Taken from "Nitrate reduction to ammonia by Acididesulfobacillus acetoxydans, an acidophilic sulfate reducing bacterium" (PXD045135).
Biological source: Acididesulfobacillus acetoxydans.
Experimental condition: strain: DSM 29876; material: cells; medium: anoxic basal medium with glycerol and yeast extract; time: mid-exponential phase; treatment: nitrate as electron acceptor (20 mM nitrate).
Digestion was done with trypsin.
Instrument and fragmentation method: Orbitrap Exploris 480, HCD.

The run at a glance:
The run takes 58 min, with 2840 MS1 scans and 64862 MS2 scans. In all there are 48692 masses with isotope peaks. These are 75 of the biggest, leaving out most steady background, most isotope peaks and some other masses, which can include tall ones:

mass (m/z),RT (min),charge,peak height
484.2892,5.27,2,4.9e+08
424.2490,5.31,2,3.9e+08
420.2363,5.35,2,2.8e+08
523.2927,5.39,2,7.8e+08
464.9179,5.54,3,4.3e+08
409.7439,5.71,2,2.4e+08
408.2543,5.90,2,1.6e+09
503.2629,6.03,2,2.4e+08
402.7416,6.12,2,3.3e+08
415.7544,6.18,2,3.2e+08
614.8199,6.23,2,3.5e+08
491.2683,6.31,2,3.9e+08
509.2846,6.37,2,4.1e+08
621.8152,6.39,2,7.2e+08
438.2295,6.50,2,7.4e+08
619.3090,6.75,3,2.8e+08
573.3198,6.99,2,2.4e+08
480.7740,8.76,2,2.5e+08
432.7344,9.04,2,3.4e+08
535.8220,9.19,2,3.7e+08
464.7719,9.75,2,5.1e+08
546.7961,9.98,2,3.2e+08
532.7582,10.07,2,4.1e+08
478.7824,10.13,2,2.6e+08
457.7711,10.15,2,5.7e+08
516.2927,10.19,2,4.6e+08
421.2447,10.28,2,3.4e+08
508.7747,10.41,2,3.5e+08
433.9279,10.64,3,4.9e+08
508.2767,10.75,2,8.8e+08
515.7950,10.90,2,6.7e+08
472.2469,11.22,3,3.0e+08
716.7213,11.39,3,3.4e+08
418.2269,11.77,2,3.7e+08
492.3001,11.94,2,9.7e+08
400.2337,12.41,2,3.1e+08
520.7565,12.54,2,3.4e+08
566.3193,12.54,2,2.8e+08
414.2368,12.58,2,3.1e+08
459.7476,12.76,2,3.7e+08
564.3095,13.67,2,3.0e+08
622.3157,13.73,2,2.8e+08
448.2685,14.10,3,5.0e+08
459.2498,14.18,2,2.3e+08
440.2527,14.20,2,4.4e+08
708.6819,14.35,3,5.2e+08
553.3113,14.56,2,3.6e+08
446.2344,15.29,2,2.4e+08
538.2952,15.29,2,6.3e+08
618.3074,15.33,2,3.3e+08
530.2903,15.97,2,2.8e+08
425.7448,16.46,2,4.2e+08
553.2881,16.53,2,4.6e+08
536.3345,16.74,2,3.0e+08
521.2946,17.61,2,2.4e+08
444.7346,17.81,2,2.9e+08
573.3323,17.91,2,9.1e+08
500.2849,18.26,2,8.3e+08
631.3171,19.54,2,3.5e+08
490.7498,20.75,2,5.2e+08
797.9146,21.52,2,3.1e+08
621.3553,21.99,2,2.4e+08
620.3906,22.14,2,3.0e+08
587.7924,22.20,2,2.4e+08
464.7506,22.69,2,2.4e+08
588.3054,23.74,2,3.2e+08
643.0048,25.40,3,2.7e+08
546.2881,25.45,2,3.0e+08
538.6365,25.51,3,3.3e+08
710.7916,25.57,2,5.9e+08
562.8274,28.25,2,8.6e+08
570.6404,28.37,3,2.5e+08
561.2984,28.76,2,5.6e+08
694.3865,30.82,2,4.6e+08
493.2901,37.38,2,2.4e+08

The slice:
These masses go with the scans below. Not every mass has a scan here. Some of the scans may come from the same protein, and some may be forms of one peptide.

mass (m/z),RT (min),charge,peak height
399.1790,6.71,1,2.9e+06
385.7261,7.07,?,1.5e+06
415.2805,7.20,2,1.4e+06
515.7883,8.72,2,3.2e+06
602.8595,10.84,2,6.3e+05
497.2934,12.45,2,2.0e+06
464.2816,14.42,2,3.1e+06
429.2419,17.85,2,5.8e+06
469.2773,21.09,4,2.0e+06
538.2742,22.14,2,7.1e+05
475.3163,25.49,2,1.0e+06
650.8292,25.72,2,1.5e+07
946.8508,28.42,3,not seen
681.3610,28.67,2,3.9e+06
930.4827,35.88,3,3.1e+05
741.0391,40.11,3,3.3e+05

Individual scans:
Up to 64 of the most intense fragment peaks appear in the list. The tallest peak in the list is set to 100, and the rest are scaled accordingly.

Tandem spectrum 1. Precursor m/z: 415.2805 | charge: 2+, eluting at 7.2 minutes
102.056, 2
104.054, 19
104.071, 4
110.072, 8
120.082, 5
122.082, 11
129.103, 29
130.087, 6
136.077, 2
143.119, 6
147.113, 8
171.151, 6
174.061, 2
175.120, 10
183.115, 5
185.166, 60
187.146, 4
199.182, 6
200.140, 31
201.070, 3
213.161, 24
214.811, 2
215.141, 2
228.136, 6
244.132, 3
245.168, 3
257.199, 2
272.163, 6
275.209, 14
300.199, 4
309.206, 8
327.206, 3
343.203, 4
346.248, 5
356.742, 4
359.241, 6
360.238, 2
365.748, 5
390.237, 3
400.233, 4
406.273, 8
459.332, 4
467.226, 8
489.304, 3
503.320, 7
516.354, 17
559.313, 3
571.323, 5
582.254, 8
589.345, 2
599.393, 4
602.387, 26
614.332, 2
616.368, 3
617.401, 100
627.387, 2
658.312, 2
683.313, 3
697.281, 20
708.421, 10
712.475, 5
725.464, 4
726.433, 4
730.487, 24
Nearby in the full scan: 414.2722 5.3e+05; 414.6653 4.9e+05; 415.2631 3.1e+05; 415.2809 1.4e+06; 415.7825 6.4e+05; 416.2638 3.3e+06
Best candidate: VLTGLAKK - very high, 99%
Protein: Malonyl CoA-acyl carrier protein transacylase (DEACI_0863, A0A8S0W501)
Ions assigned: y1 +K at 147.113; y2 +K at 275.209; y3 +A at 346.248; y4 +L at 459.332; y5 +G at 516.354; y6 +T at 617.401; y6(2+) at 309.206; y7 +L at 730.487; y7(2+) at 365.748; b2 +VL at 213.161; y1-H2O at 129.103; y1-NH3 at 130.087; y2-H2O at 257.199; y6-H2O at 599.393; y6-H2O(2+) at 300.199; y7-H2O at 712.475; y7-H2O(2+) at 356.742; a2 at 185.166; parent-H2O(2+) at 406.273; internal LT-CO at 187.146; internal AK at 200.140; internal LT at 215.141; internal LTG at 272.163

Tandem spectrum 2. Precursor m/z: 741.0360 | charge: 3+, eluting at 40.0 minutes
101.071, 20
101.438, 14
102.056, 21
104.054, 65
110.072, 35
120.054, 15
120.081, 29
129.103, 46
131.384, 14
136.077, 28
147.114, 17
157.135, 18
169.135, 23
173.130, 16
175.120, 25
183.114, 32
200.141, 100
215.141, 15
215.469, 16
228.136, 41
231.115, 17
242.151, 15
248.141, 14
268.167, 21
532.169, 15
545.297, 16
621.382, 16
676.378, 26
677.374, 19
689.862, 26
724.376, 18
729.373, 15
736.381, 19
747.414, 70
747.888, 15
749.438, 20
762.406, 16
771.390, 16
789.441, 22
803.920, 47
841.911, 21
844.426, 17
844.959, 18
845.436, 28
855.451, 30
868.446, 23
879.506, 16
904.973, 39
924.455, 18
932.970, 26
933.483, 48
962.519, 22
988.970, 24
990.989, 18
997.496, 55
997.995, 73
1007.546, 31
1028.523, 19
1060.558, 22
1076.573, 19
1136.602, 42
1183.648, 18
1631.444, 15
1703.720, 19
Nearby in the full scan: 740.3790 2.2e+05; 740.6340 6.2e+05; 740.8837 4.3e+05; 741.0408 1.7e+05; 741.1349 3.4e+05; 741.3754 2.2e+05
Best candidate: NLEEELDELEEEKSFVLR - very high, 99%
Protein: Uncharacterized protein (DEACI_2558, A0A8S0XXP1)
Ions assigned: y1 +R at 175.120; y5 at 621.382; y8 +EEK at 1007.546; y9 +E at 1136.602; y11(2+) +EL at 689.862; y13(2+) +LD at 803.920; y14(2+) +E at 868.446; y15(2+) +E at 932.970; y16(2+) +E at 997.496; b2 +NL at 228.136; y15-NH3(2+) at 924.455; y16-NH3(2+) at 988.970; a2 at 200.141; immonium E at 102.056; immonium F at 120.081; y16(2+) M+1 at 997.995

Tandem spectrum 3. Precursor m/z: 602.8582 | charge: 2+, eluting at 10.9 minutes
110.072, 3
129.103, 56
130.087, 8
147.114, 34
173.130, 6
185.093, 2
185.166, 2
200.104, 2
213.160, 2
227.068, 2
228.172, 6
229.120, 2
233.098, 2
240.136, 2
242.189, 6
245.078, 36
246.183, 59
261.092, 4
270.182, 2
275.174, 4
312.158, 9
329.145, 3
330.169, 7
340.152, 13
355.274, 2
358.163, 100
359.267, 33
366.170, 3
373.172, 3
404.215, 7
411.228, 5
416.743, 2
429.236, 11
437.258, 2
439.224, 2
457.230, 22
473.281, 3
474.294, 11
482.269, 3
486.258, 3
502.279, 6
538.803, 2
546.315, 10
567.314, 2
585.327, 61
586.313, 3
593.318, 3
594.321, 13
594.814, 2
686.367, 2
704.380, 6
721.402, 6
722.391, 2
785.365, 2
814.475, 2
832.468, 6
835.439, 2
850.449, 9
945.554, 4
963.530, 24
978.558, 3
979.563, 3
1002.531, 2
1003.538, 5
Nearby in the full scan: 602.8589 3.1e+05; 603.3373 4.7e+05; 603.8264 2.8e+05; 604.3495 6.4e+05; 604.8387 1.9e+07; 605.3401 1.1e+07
Best candidate: IKLESSRPFK - very high, 99%
Protein: M42 glutamyl aminopeptidase protein (DEACI_1929, A0A8S0Y2W0)
Ions assigned: y1 +K at 147.114; y6 at 721.402; y7 +E at 850.449; y8 +L at 963.530; y8(2+) at 482.269; y9(2+) +K at 546.315; b2 +IK at 242.189; b3 +L at 355.274; b7 at 814.475; y1-H2O at 129.103; y1-NH3 at 130.087; y6-NH3 at 704.380

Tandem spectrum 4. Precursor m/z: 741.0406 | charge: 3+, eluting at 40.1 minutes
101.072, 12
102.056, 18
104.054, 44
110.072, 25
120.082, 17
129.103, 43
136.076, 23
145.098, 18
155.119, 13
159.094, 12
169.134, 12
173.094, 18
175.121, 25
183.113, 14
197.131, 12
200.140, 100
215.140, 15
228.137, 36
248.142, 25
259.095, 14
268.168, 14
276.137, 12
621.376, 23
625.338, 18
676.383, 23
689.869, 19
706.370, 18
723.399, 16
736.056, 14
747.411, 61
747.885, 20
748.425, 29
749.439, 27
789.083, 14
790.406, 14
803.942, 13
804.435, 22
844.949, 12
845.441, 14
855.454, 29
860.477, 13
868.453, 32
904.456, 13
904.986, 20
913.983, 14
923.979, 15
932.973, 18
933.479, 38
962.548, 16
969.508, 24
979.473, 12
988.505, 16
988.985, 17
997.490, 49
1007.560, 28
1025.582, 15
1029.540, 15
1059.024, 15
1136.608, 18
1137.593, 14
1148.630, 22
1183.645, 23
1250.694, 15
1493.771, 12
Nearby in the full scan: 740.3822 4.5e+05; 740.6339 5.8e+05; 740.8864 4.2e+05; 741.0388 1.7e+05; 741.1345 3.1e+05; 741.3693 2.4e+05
Same precursor as scan 2 and at about the same time. The peaks in common include scan 2's y1, y5, y8, y9, y11(2+), y14(2+), y15(2+) and y16(2+).
Best candidate: NLEEELDELEEEKSFVLR - very high, 99%
Protein: Uncharacterized protein (DEACI_2558, A0A8S0XXP1)
Ions assigned: y1 +R at 175.121; y5 at 621.376; y8 +EEK at 1007.560; y9 +E at 1136.608; y10(2+) +L at 625.338; y11(2+) +E at 689.869; y12 +D at 1493.771; y13(2+) +L at 803.942; y14(2+) +E at 868.453; y15(2+) +E at 932.973; y16(2+) +E at 997.490; b2 +NL at 228.137; y15-H2O(2+) at 923.979; y16-H2O(2+) at 988.505; y16-NH3(2+) at 988.985; a2 at 200.140; immonium E at 102.056; immonium F at 120.082; y15(2+) M+1 at 933.479

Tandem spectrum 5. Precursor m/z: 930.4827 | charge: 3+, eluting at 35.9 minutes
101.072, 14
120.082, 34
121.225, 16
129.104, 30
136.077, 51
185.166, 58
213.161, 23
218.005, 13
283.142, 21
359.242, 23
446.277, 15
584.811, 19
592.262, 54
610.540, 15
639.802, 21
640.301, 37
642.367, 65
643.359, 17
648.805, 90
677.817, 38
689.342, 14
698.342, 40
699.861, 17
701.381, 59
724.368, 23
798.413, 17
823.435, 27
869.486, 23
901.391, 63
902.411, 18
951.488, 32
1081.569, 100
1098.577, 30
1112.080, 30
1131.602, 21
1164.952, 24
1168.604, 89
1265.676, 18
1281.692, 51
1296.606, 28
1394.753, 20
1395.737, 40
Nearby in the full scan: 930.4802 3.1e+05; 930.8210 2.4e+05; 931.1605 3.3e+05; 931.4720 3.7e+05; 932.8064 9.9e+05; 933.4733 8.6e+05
Best candidate: EEWRGDQPGQLVLLSPDNLPADLAR - high, 90%
Protein: M42 glutamyl aminopeptidase protein (DEACI_1929, A0A8S0Y2W0)
Ions assigned: y3 +LAR at 359.242; y6 +PAD at 642.367; y8 +NL at 869.486; y10 +PD at 1081.569; y11 +S at 1168.604; y11(2+) at 584.811; y12 +L at 1281.692; y13 +L at 1394.753; b7 at 901.391; b10(2+) +PGQ at 592.262; b11 +L at 1296.606; b11(2+) at 648.805; b12(2+) +V at 698.342; b11-H2O(2+) at 639.802; b11-NH3(2+) at 640.301; b12-H2O(2+) at 689.342; internal LV-CO at 185.166; internal LV at 213.161; internal QPG at 283.142; immonium Q at 101.072

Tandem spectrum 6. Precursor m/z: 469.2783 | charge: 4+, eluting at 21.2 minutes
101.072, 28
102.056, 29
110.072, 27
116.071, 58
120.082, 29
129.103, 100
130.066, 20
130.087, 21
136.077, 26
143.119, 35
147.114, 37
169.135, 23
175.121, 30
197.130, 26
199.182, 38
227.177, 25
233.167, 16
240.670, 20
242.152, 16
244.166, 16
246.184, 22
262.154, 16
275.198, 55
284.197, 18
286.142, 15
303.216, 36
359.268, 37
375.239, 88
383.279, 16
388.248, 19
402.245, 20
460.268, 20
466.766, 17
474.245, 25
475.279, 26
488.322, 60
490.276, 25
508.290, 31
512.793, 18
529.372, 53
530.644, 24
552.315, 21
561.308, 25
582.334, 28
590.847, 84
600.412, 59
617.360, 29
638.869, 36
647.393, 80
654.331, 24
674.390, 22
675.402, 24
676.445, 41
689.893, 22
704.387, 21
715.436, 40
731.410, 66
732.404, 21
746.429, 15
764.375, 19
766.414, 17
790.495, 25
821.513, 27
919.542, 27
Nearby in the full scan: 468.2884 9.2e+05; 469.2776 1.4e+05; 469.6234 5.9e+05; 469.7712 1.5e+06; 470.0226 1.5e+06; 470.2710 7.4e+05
Best candidate: TMSKLIITAALVGAEVTR - moderate, 70%
Protein: 3-keto-5-aminohexanoate cleavage enzyme (DEACI_2076, A0A8S0X569), if the peptide is right
Ions assigned: y1 +R at 175.121; y3 +VT at 375.239; y7 at 731.410; y16(2+) at 821.513; b5 at 561.308; b6 +I at 674.390; immonium E at 102.056
Probably co-isolated: EKHIPVVEQTDAGLLVK, charge 4, m/z 469.77; its peaks: y1 at 147.114; y2 at 246.184; y3 at 359.268; b4 at 508.290; y5 at 529.372; y6 at 600.412; y7 at 715.436

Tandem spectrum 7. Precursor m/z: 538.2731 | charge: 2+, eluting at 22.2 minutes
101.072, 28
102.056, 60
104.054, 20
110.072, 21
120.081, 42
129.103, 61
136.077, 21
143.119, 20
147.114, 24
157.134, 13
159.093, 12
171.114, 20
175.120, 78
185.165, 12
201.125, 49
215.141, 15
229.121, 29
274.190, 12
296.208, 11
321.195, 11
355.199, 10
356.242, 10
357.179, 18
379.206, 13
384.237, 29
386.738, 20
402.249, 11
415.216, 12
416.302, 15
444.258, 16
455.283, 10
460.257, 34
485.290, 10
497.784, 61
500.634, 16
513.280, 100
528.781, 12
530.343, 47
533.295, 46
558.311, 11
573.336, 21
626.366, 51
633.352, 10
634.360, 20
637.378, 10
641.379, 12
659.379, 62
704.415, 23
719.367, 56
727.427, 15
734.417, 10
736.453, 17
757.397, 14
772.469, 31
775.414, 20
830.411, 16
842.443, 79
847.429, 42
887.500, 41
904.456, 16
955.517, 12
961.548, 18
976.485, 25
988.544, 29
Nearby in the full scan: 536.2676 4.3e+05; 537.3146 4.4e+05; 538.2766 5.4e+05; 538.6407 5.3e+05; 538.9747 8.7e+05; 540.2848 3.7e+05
Best candidate: VEQWMLNR - very high, 99%
Protein: Cell wall binding repeat 2 (DEACI_0222, A0A8S0XA93)
Ions assigned: y1 +R at 175.120; y3 +LN at 402.249; y4 +M at 533.295; y5 +W at 719.367; y6 +Q at 847.429; y7 +E at 976.485; b2 +VE at 229.121; b3 +Q at 357.179; y6-NH3 at 830.411; a2 at 201.125; immonium Q at 101.072; immonium E at 102.056; immonium M at 104.054; immonium W at 159.093
Probably co-isolated: RNIEITDLENLKR, charge 3, m/z 538.64; its peaks: b3 at 384.237; y3 at 416.302; b4 at 513.280; y4 at 530.343; b5 at 626.366; y6 at 772.469; b7 at 842.443; y7 at 887.500; y8 at 988.544

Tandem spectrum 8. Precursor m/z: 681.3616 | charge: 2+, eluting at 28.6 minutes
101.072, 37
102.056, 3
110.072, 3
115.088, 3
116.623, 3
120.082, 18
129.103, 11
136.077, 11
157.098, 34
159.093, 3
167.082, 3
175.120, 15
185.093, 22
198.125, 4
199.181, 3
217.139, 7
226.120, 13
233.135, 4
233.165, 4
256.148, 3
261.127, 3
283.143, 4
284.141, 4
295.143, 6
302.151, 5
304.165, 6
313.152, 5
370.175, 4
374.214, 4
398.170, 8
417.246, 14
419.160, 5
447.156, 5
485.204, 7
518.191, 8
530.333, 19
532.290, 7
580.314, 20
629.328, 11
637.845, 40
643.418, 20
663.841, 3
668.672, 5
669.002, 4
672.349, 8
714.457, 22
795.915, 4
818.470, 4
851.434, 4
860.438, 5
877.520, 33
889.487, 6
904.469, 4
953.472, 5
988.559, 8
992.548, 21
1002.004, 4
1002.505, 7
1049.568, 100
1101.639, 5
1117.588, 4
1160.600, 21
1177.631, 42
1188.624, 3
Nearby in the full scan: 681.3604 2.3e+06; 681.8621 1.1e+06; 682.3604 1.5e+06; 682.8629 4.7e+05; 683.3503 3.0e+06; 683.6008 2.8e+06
Best candidate: SPQGDYALLLER - very high, 99%
Protein: M42 glutamyl aminopeptidase protein (DEACI_1929, A0A8S0Y2W0)
Ions assigned: y1 +R at 175.120; y2 +E at 304.165; y3 +L at 417.246; y4 +L at 530.333; y5 +L at 643.418; y6 +A at 714.457; y7 +Y at 877.520; y8 +D at 992.548; y9 +G at 1049.568; y10 +Q at 1177.631; y11(2+) +P at 637.845; b2 +SP at 185.093; b3 +Q at 313.152; b4 +G at 370.175; b5 +D at 485.204; y10-NH3 at 1160.600; y10-H2O(2+) at 580.314; y11-NH3(2+) at 629.328; b2-H2O at 167.082; b3-H2O at 295.143; a2 at 157.098; internal PQ-CO at 198.125; internal PQ at 226.120; internal PQG at 283.143; internal PQGD at 398.170; immonium Q at 101.072; immonium E at 102.056; immonium Y at 136.077

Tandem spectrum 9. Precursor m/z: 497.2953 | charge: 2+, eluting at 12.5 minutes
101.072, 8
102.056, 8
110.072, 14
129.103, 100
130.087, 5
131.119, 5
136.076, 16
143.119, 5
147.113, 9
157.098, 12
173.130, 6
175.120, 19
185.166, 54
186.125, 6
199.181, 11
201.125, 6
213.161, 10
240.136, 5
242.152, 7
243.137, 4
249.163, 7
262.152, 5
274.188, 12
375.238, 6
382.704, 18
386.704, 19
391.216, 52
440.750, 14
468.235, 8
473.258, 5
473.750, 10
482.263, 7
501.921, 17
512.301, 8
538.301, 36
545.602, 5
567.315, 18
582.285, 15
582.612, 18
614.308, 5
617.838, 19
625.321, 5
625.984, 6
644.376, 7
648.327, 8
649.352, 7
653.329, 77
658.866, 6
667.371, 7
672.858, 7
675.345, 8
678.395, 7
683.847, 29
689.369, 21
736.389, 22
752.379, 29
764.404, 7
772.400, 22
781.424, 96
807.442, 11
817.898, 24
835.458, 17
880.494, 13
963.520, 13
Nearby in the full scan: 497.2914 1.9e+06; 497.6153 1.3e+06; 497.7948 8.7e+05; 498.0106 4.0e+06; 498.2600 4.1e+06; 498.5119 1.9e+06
Best candidate: LVKDYLSR - very high, 99%
Protein: Transcriptional regulator Spx (DEACI_0914, A0A8S0WEM1)
Ions assigned: y1 +R at 175.120; y2 +S at 262.152; y3 +L at 375.238; y4 +Y at 538.301; y5 +D at 653.329; y6 +K at 781.424; y6(2+) at 391.216; y7 +V at 880.494; y7(2+) at 440.750; b2 +LV at 213.161; y6-NH3 at 764.404; y6-NH3(2+) at 382.704; a2 at 185.166; immonium Y at 136.076
Probably co-isolated: GVVTGIQVSHSHIR, charge 3, m/z 497.28; its peaks: b2 at 157.098; y4 at 512.301; y5 at 649.352; y6 at 736.389; y7 at 835.458; y8 at 963.520

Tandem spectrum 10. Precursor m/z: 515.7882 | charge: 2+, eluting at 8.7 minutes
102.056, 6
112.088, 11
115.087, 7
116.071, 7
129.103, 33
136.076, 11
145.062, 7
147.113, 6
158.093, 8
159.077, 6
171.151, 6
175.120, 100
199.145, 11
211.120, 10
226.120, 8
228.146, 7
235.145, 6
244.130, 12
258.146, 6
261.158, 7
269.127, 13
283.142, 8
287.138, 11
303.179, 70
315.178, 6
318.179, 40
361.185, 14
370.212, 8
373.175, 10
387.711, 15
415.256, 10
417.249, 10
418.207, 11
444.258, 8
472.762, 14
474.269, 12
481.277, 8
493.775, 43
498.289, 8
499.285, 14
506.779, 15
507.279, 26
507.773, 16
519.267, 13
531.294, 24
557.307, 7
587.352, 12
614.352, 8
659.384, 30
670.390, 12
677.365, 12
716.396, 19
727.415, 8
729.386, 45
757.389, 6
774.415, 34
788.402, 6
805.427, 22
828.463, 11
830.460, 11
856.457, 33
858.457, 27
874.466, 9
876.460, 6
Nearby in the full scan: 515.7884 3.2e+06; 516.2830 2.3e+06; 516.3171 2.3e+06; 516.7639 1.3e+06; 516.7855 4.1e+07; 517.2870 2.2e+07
Best candidate: TGREILGER - very high, 99%
Protein: Malonyl CoA-acyl carrier protein transacylase (DEACI_0863, A0A8S0W501)
Ions assigned: y1 +R at 175.120; y3 +GE at 361.185; y4 +L at 474.269; y5 +I at 587.352; y6 +E at 716.396; b2 +TG at 159.077; b3 +R at 315.178; b5 +EI at 557.307; b6 +L at 670.390; b7 +G at 727.415; b8 +E at 856.457; y1-NH3 at 158.093; y2-NH3 at 287.138; a8 at 828.463; parent-H2O(2+) at 506.779; parent-NH3(2+) at 507.279; immonium E at 102.056; immonium R-NH3 at 112.088
Probably co-isolated: ARQYPLER, charge 2, m/z 516.79; its peaks: b2 at 228.146; y3 at 417.249; b4 at 519.267; y5 at 677.365; y6 at 805.427

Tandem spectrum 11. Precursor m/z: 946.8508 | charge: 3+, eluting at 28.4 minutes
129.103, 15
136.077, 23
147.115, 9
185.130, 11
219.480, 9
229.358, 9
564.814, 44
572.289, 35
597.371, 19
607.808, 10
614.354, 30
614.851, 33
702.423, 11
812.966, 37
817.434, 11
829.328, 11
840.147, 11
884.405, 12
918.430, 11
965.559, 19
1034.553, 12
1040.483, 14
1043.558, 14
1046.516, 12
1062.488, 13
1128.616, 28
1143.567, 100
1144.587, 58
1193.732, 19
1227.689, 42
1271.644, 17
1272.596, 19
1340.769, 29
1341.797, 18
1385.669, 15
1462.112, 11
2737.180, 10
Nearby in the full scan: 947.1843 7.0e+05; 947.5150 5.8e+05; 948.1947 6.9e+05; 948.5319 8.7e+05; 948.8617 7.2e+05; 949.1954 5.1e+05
Best candidate: ALLAARPTGNYVILNGAPNDDNSLQIK - very high, 99%
Protein: D-xylose-binding periplasmic protein (DEACI_0416, A0A8S0X3E0)
Ions assigned: y1 +K at 147.115; y6 at 702.423; y7 +D at 817.434; y9 +ND at 1046.516; y10 +P at 1143.567; y10(2+) at 572.289; y11(2+) +A at 607.808; y12 +G at 1271.644; y13 +N at 1385.669; b2 +AL at 185.130; b10 at 965.559; b11 +Y at 1128.616; b11(2+) at 564.814; b12 +V at 1227.689; b12(2+) at 614.354; b13 +I at 1340.769; b16(2+) +LNG at 812.966; y1-H2O at 129.103; immonium Y at 136.077; b12(2+) M+1 at 614.851

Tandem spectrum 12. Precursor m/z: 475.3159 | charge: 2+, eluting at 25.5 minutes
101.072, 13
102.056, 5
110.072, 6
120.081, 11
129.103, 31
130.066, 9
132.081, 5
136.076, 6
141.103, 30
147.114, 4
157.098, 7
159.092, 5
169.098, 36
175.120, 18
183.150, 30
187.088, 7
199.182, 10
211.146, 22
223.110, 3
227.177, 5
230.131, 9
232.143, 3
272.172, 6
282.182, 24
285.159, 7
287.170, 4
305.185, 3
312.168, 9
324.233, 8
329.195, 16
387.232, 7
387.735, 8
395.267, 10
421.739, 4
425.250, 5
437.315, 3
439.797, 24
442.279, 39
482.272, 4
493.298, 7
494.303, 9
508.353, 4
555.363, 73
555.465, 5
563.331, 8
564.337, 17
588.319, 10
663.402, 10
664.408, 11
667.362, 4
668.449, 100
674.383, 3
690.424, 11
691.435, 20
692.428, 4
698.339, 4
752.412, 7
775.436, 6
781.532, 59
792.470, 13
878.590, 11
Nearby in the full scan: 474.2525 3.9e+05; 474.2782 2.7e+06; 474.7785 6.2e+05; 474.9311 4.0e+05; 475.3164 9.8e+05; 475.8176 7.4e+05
Best candidate: APIILIGPR - very high, 99%
Protein: Cell wall binding repeat 2 (DEACI_0222, A0A8S0XA93)
Ions assigned: y1 +R at 175.120; y2 +P at 272.172; y3 +G at 329.195; y4 +I at 442.279; y5 +L at 555.363; y6 +I at 668.449; y7 +I at 781.532; y8 +P at 878.590; y8(2+) at 439.797; b2 +AP at 169.098; b3 +I at 282.182; b4 +I at 395.267; b5 +L at 508.353; y3-NH3 at 312.168; y4-NH3 at 425.250; a2 at 141.103; internal PI-CO at 183.150; internal II-CO at 199.182; internal PI at 211.146; internal II at 227.177; internal PIIL at 437.315

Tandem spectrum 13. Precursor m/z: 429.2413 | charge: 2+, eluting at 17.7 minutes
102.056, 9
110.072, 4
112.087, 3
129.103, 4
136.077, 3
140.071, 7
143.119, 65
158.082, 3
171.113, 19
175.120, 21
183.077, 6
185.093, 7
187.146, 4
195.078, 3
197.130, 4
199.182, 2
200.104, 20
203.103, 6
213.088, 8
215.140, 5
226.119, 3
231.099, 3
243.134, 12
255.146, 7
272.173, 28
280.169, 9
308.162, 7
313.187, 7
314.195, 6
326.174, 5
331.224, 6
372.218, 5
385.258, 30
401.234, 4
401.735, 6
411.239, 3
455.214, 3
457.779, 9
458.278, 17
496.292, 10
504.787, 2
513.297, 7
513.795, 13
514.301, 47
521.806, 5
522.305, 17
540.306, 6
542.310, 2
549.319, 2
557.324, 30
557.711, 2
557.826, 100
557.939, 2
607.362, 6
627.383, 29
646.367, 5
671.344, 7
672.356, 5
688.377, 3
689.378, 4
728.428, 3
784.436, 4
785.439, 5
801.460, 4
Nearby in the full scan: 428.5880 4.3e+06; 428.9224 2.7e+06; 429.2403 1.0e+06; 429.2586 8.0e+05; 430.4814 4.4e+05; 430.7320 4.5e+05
Best candidate: ETLEIPR - very high, 98%
Protein: Malonyl CoA-acyl carrier protein transacylase (DEACI_0863, A0A8S0W501)
Ions assigned: y1 +R at 175.120; y2 +P at 272.173; y3 +I at 385.258; y4 +E at 514.301; y5 +L at 627.383; y5(2+) at 314.195; y6 +T at 728.428; b2 +ET at 231.099; y2-NH3 at 255.146; y4-H2O at 496.292; b2-H2O at 213.088; b3-H2O at 326.174; b4-H2O at 455.214; a1 at 102.056; a2 at 203.103; immonium R-NH3 at 112.087

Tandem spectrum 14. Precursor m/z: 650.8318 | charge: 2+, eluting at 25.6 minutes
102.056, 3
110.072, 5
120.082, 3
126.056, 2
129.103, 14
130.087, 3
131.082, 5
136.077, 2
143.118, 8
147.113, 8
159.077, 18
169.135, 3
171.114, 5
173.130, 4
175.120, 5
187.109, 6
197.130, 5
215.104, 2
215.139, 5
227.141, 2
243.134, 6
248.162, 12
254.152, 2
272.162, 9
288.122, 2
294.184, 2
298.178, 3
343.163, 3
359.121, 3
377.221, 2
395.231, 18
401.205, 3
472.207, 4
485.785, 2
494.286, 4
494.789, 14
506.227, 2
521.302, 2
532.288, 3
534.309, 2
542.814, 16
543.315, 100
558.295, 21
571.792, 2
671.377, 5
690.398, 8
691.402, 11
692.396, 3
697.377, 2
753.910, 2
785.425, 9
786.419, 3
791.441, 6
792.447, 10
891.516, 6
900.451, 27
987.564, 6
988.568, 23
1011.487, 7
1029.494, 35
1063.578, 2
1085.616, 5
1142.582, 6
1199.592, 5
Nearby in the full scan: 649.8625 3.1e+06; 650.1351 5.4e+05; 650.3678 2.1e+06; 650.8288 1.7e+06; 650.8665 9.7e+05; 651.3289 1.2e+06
Best candidate: TGLEDNIYFTK - very high, 99%
Protein: 3-keto-5-aminohexanoate cleavage enzyme (DEACI_2076, A0A8S0X569)
Ions assigned: y1 +K at 147.113; y2 +T at 248.162; y3 +F at 395.231; y4 +Y at 558.295; y5 +I at 671.377; y6 +N at 785.425; y7 +D at 900.451; y8 +E at 1029.494; y9 +L at 1142.582; y9(2+) at 571.792; y10 +G at 1199.592; b2 +TG at 159.077; b3 +L at 272.162; b4 +E at 401.205; y1-H2O at 129.103; y1-NH3 at 130.087; y3-H2O at 377.221; y8-H2O at 1011.487; b3-H2O at 254.152; a2 at 131.082; internal DNI at 343.163; internal EDN at 359.121; internal LEDN at 472.207; internal DNIY at 506.227; immonium E at 102.056; immonium F at 120.082; immonium Y at 136.077

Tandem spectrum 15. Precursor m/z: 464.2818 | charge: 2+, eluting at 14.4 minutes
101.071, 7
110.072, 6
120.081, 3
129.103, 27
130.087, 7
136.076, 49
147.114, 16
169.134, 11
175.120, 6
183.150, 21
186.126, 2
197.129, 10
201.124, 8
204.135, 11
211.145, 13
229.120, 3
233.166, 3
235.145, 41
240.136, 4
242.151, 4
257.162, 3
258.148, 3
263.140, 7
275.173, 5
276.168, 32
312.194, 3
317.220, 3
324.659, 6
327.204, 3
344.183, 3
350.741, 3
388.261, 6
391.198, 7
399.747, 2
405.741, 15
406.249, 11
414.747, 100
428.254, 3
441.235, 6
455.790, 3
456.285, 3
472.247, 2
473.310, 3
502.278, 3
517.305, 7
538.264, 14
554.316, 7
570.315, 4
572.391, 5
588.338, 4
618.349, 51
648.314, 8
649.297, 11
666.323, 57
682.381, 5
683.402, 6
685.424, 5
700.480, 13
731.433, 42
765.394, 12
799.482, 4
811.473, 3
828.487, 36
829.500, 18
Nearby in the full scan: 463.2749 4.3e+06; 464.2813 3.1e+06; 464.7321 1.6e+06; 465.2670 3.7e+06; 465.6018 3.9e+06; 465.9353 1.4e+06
Best candidate: VPLTELQK - very high, 99%
Protein: M42 glutamyl aminopeptidase protein (DEACI_1929, A0A8S0Y2W0)
Ions assigned: y1 +K at 147.114; y2 +Q at 275.173; y3 +L at 388.261; y4 +E at 517.305; y5 +T at 618.349; y6 +L at 731.433; y7 +P at 828.487; y7(2+) at 414.747; b2 +VP at 197.129; y1-H2O at 129.103; y1-NH3 at 130.087; y2-H2O at 257.162; y2-NH3 at 258.148; y7-H2O(2+) at 405.741; a2 at 169.134; internal PLT at 312.194; internal LTE at 344.183; internal PLTE at 441.235; internal PLTELQ at 682.381; immonium Q at 101.071
Probably co-isolated: YVQFDTR, charge 2, m/z 464.73; its peaks: y1 at 175.120; b2 at 263.140; y2 at 276.168; b3 at 391.198; y4 at 538.264; y5 at 666.323; y6 at 765.394

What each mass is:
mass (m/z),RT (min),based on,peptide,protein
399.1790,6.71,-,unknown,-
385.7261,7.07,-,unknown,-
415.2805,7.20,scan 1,VLTGLAKK,Malonyl CoA-acyl carrier protein transacylase (A0A8S0W501)
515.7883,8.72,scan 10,TGREILGER,Malonyl CoA-acyl carrier protein transacylase (A0A8S0W501)
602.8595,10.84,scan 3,IKLESSRPFK,M42 glutamyl aminopeptidase protein (A0A8S0Y2W0)
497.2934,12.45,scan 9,LVKDYLSR,Transcriptional regulator Spx (A0A8S0WEM1)
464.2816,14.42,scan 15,VPLTELQK,M42 glutamyl aminopeptidase protein (A0A8S0Y2W0)
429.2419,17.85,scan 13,ETLEIPR,Malonyl CoA-acyl carrier protein transacylase (A0A8S0W501)
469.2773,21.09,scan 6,TMSKLIITAALVGAEVTR (uncertain),"3-keto-5-aminohexanoate cleavage enzyme (A0A8S0X569), if the peptide is right"
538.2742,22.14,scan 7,VEQWMLNR,Cell wall binding repeat 2 (A0A8S0XA93)
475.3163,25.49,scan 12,APIILIGPR,Cell wall binding repeat 2 (A0A8S0XA93)
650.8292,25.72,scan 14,TGLEDNIYFTK,3-keto-5-aminohexanoate cleavage enzyme (A0A8S0X569)
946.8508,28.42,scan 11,ALLAARPTGNYVILNGAPNDDNSLQIK,D-xylose-binding periplasmic protein (A0A8S0X3E0)
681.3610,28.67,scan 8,SPQGDYALLLER,M42 glutamyl aminopeptidase protein (A0A8S0Y2W0)
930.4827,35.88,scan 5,EEWRGDQPGQLVLLSPDNLPADLAR,M42 glutamyl aminopeptidase protein (A0A8S0Y2W0)
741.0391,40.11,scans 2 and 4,NLEEELDELEEEKSFVLR,Uncharacterized protein (A0A8S0XXP1)

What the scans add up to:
- Scans 1, 10 and 13: 3 peptides of Malonyl CoA-acyl carrier protein transacylase (DEACI_0863, A0A8S0W501). These scans cover residues 34-42, 234-240 and 278-285 of its 312 residues.
- Scans 3, 5, 8 and 15: 4 peptides of M42 glutamyl aminopeptidase protein (DEACI_1929, A0A8S0Y2W0). These scans cover residues 296-303, 594-618, 673-682 and 706-717 of its 771 residues.
- Scans 7 and 12: 2 peptides of Cell wall binding repeat 2 (DEACI_0222, A0A8S0XA93). These scans cover residues 82-90 and 124-131 of its 619 residues.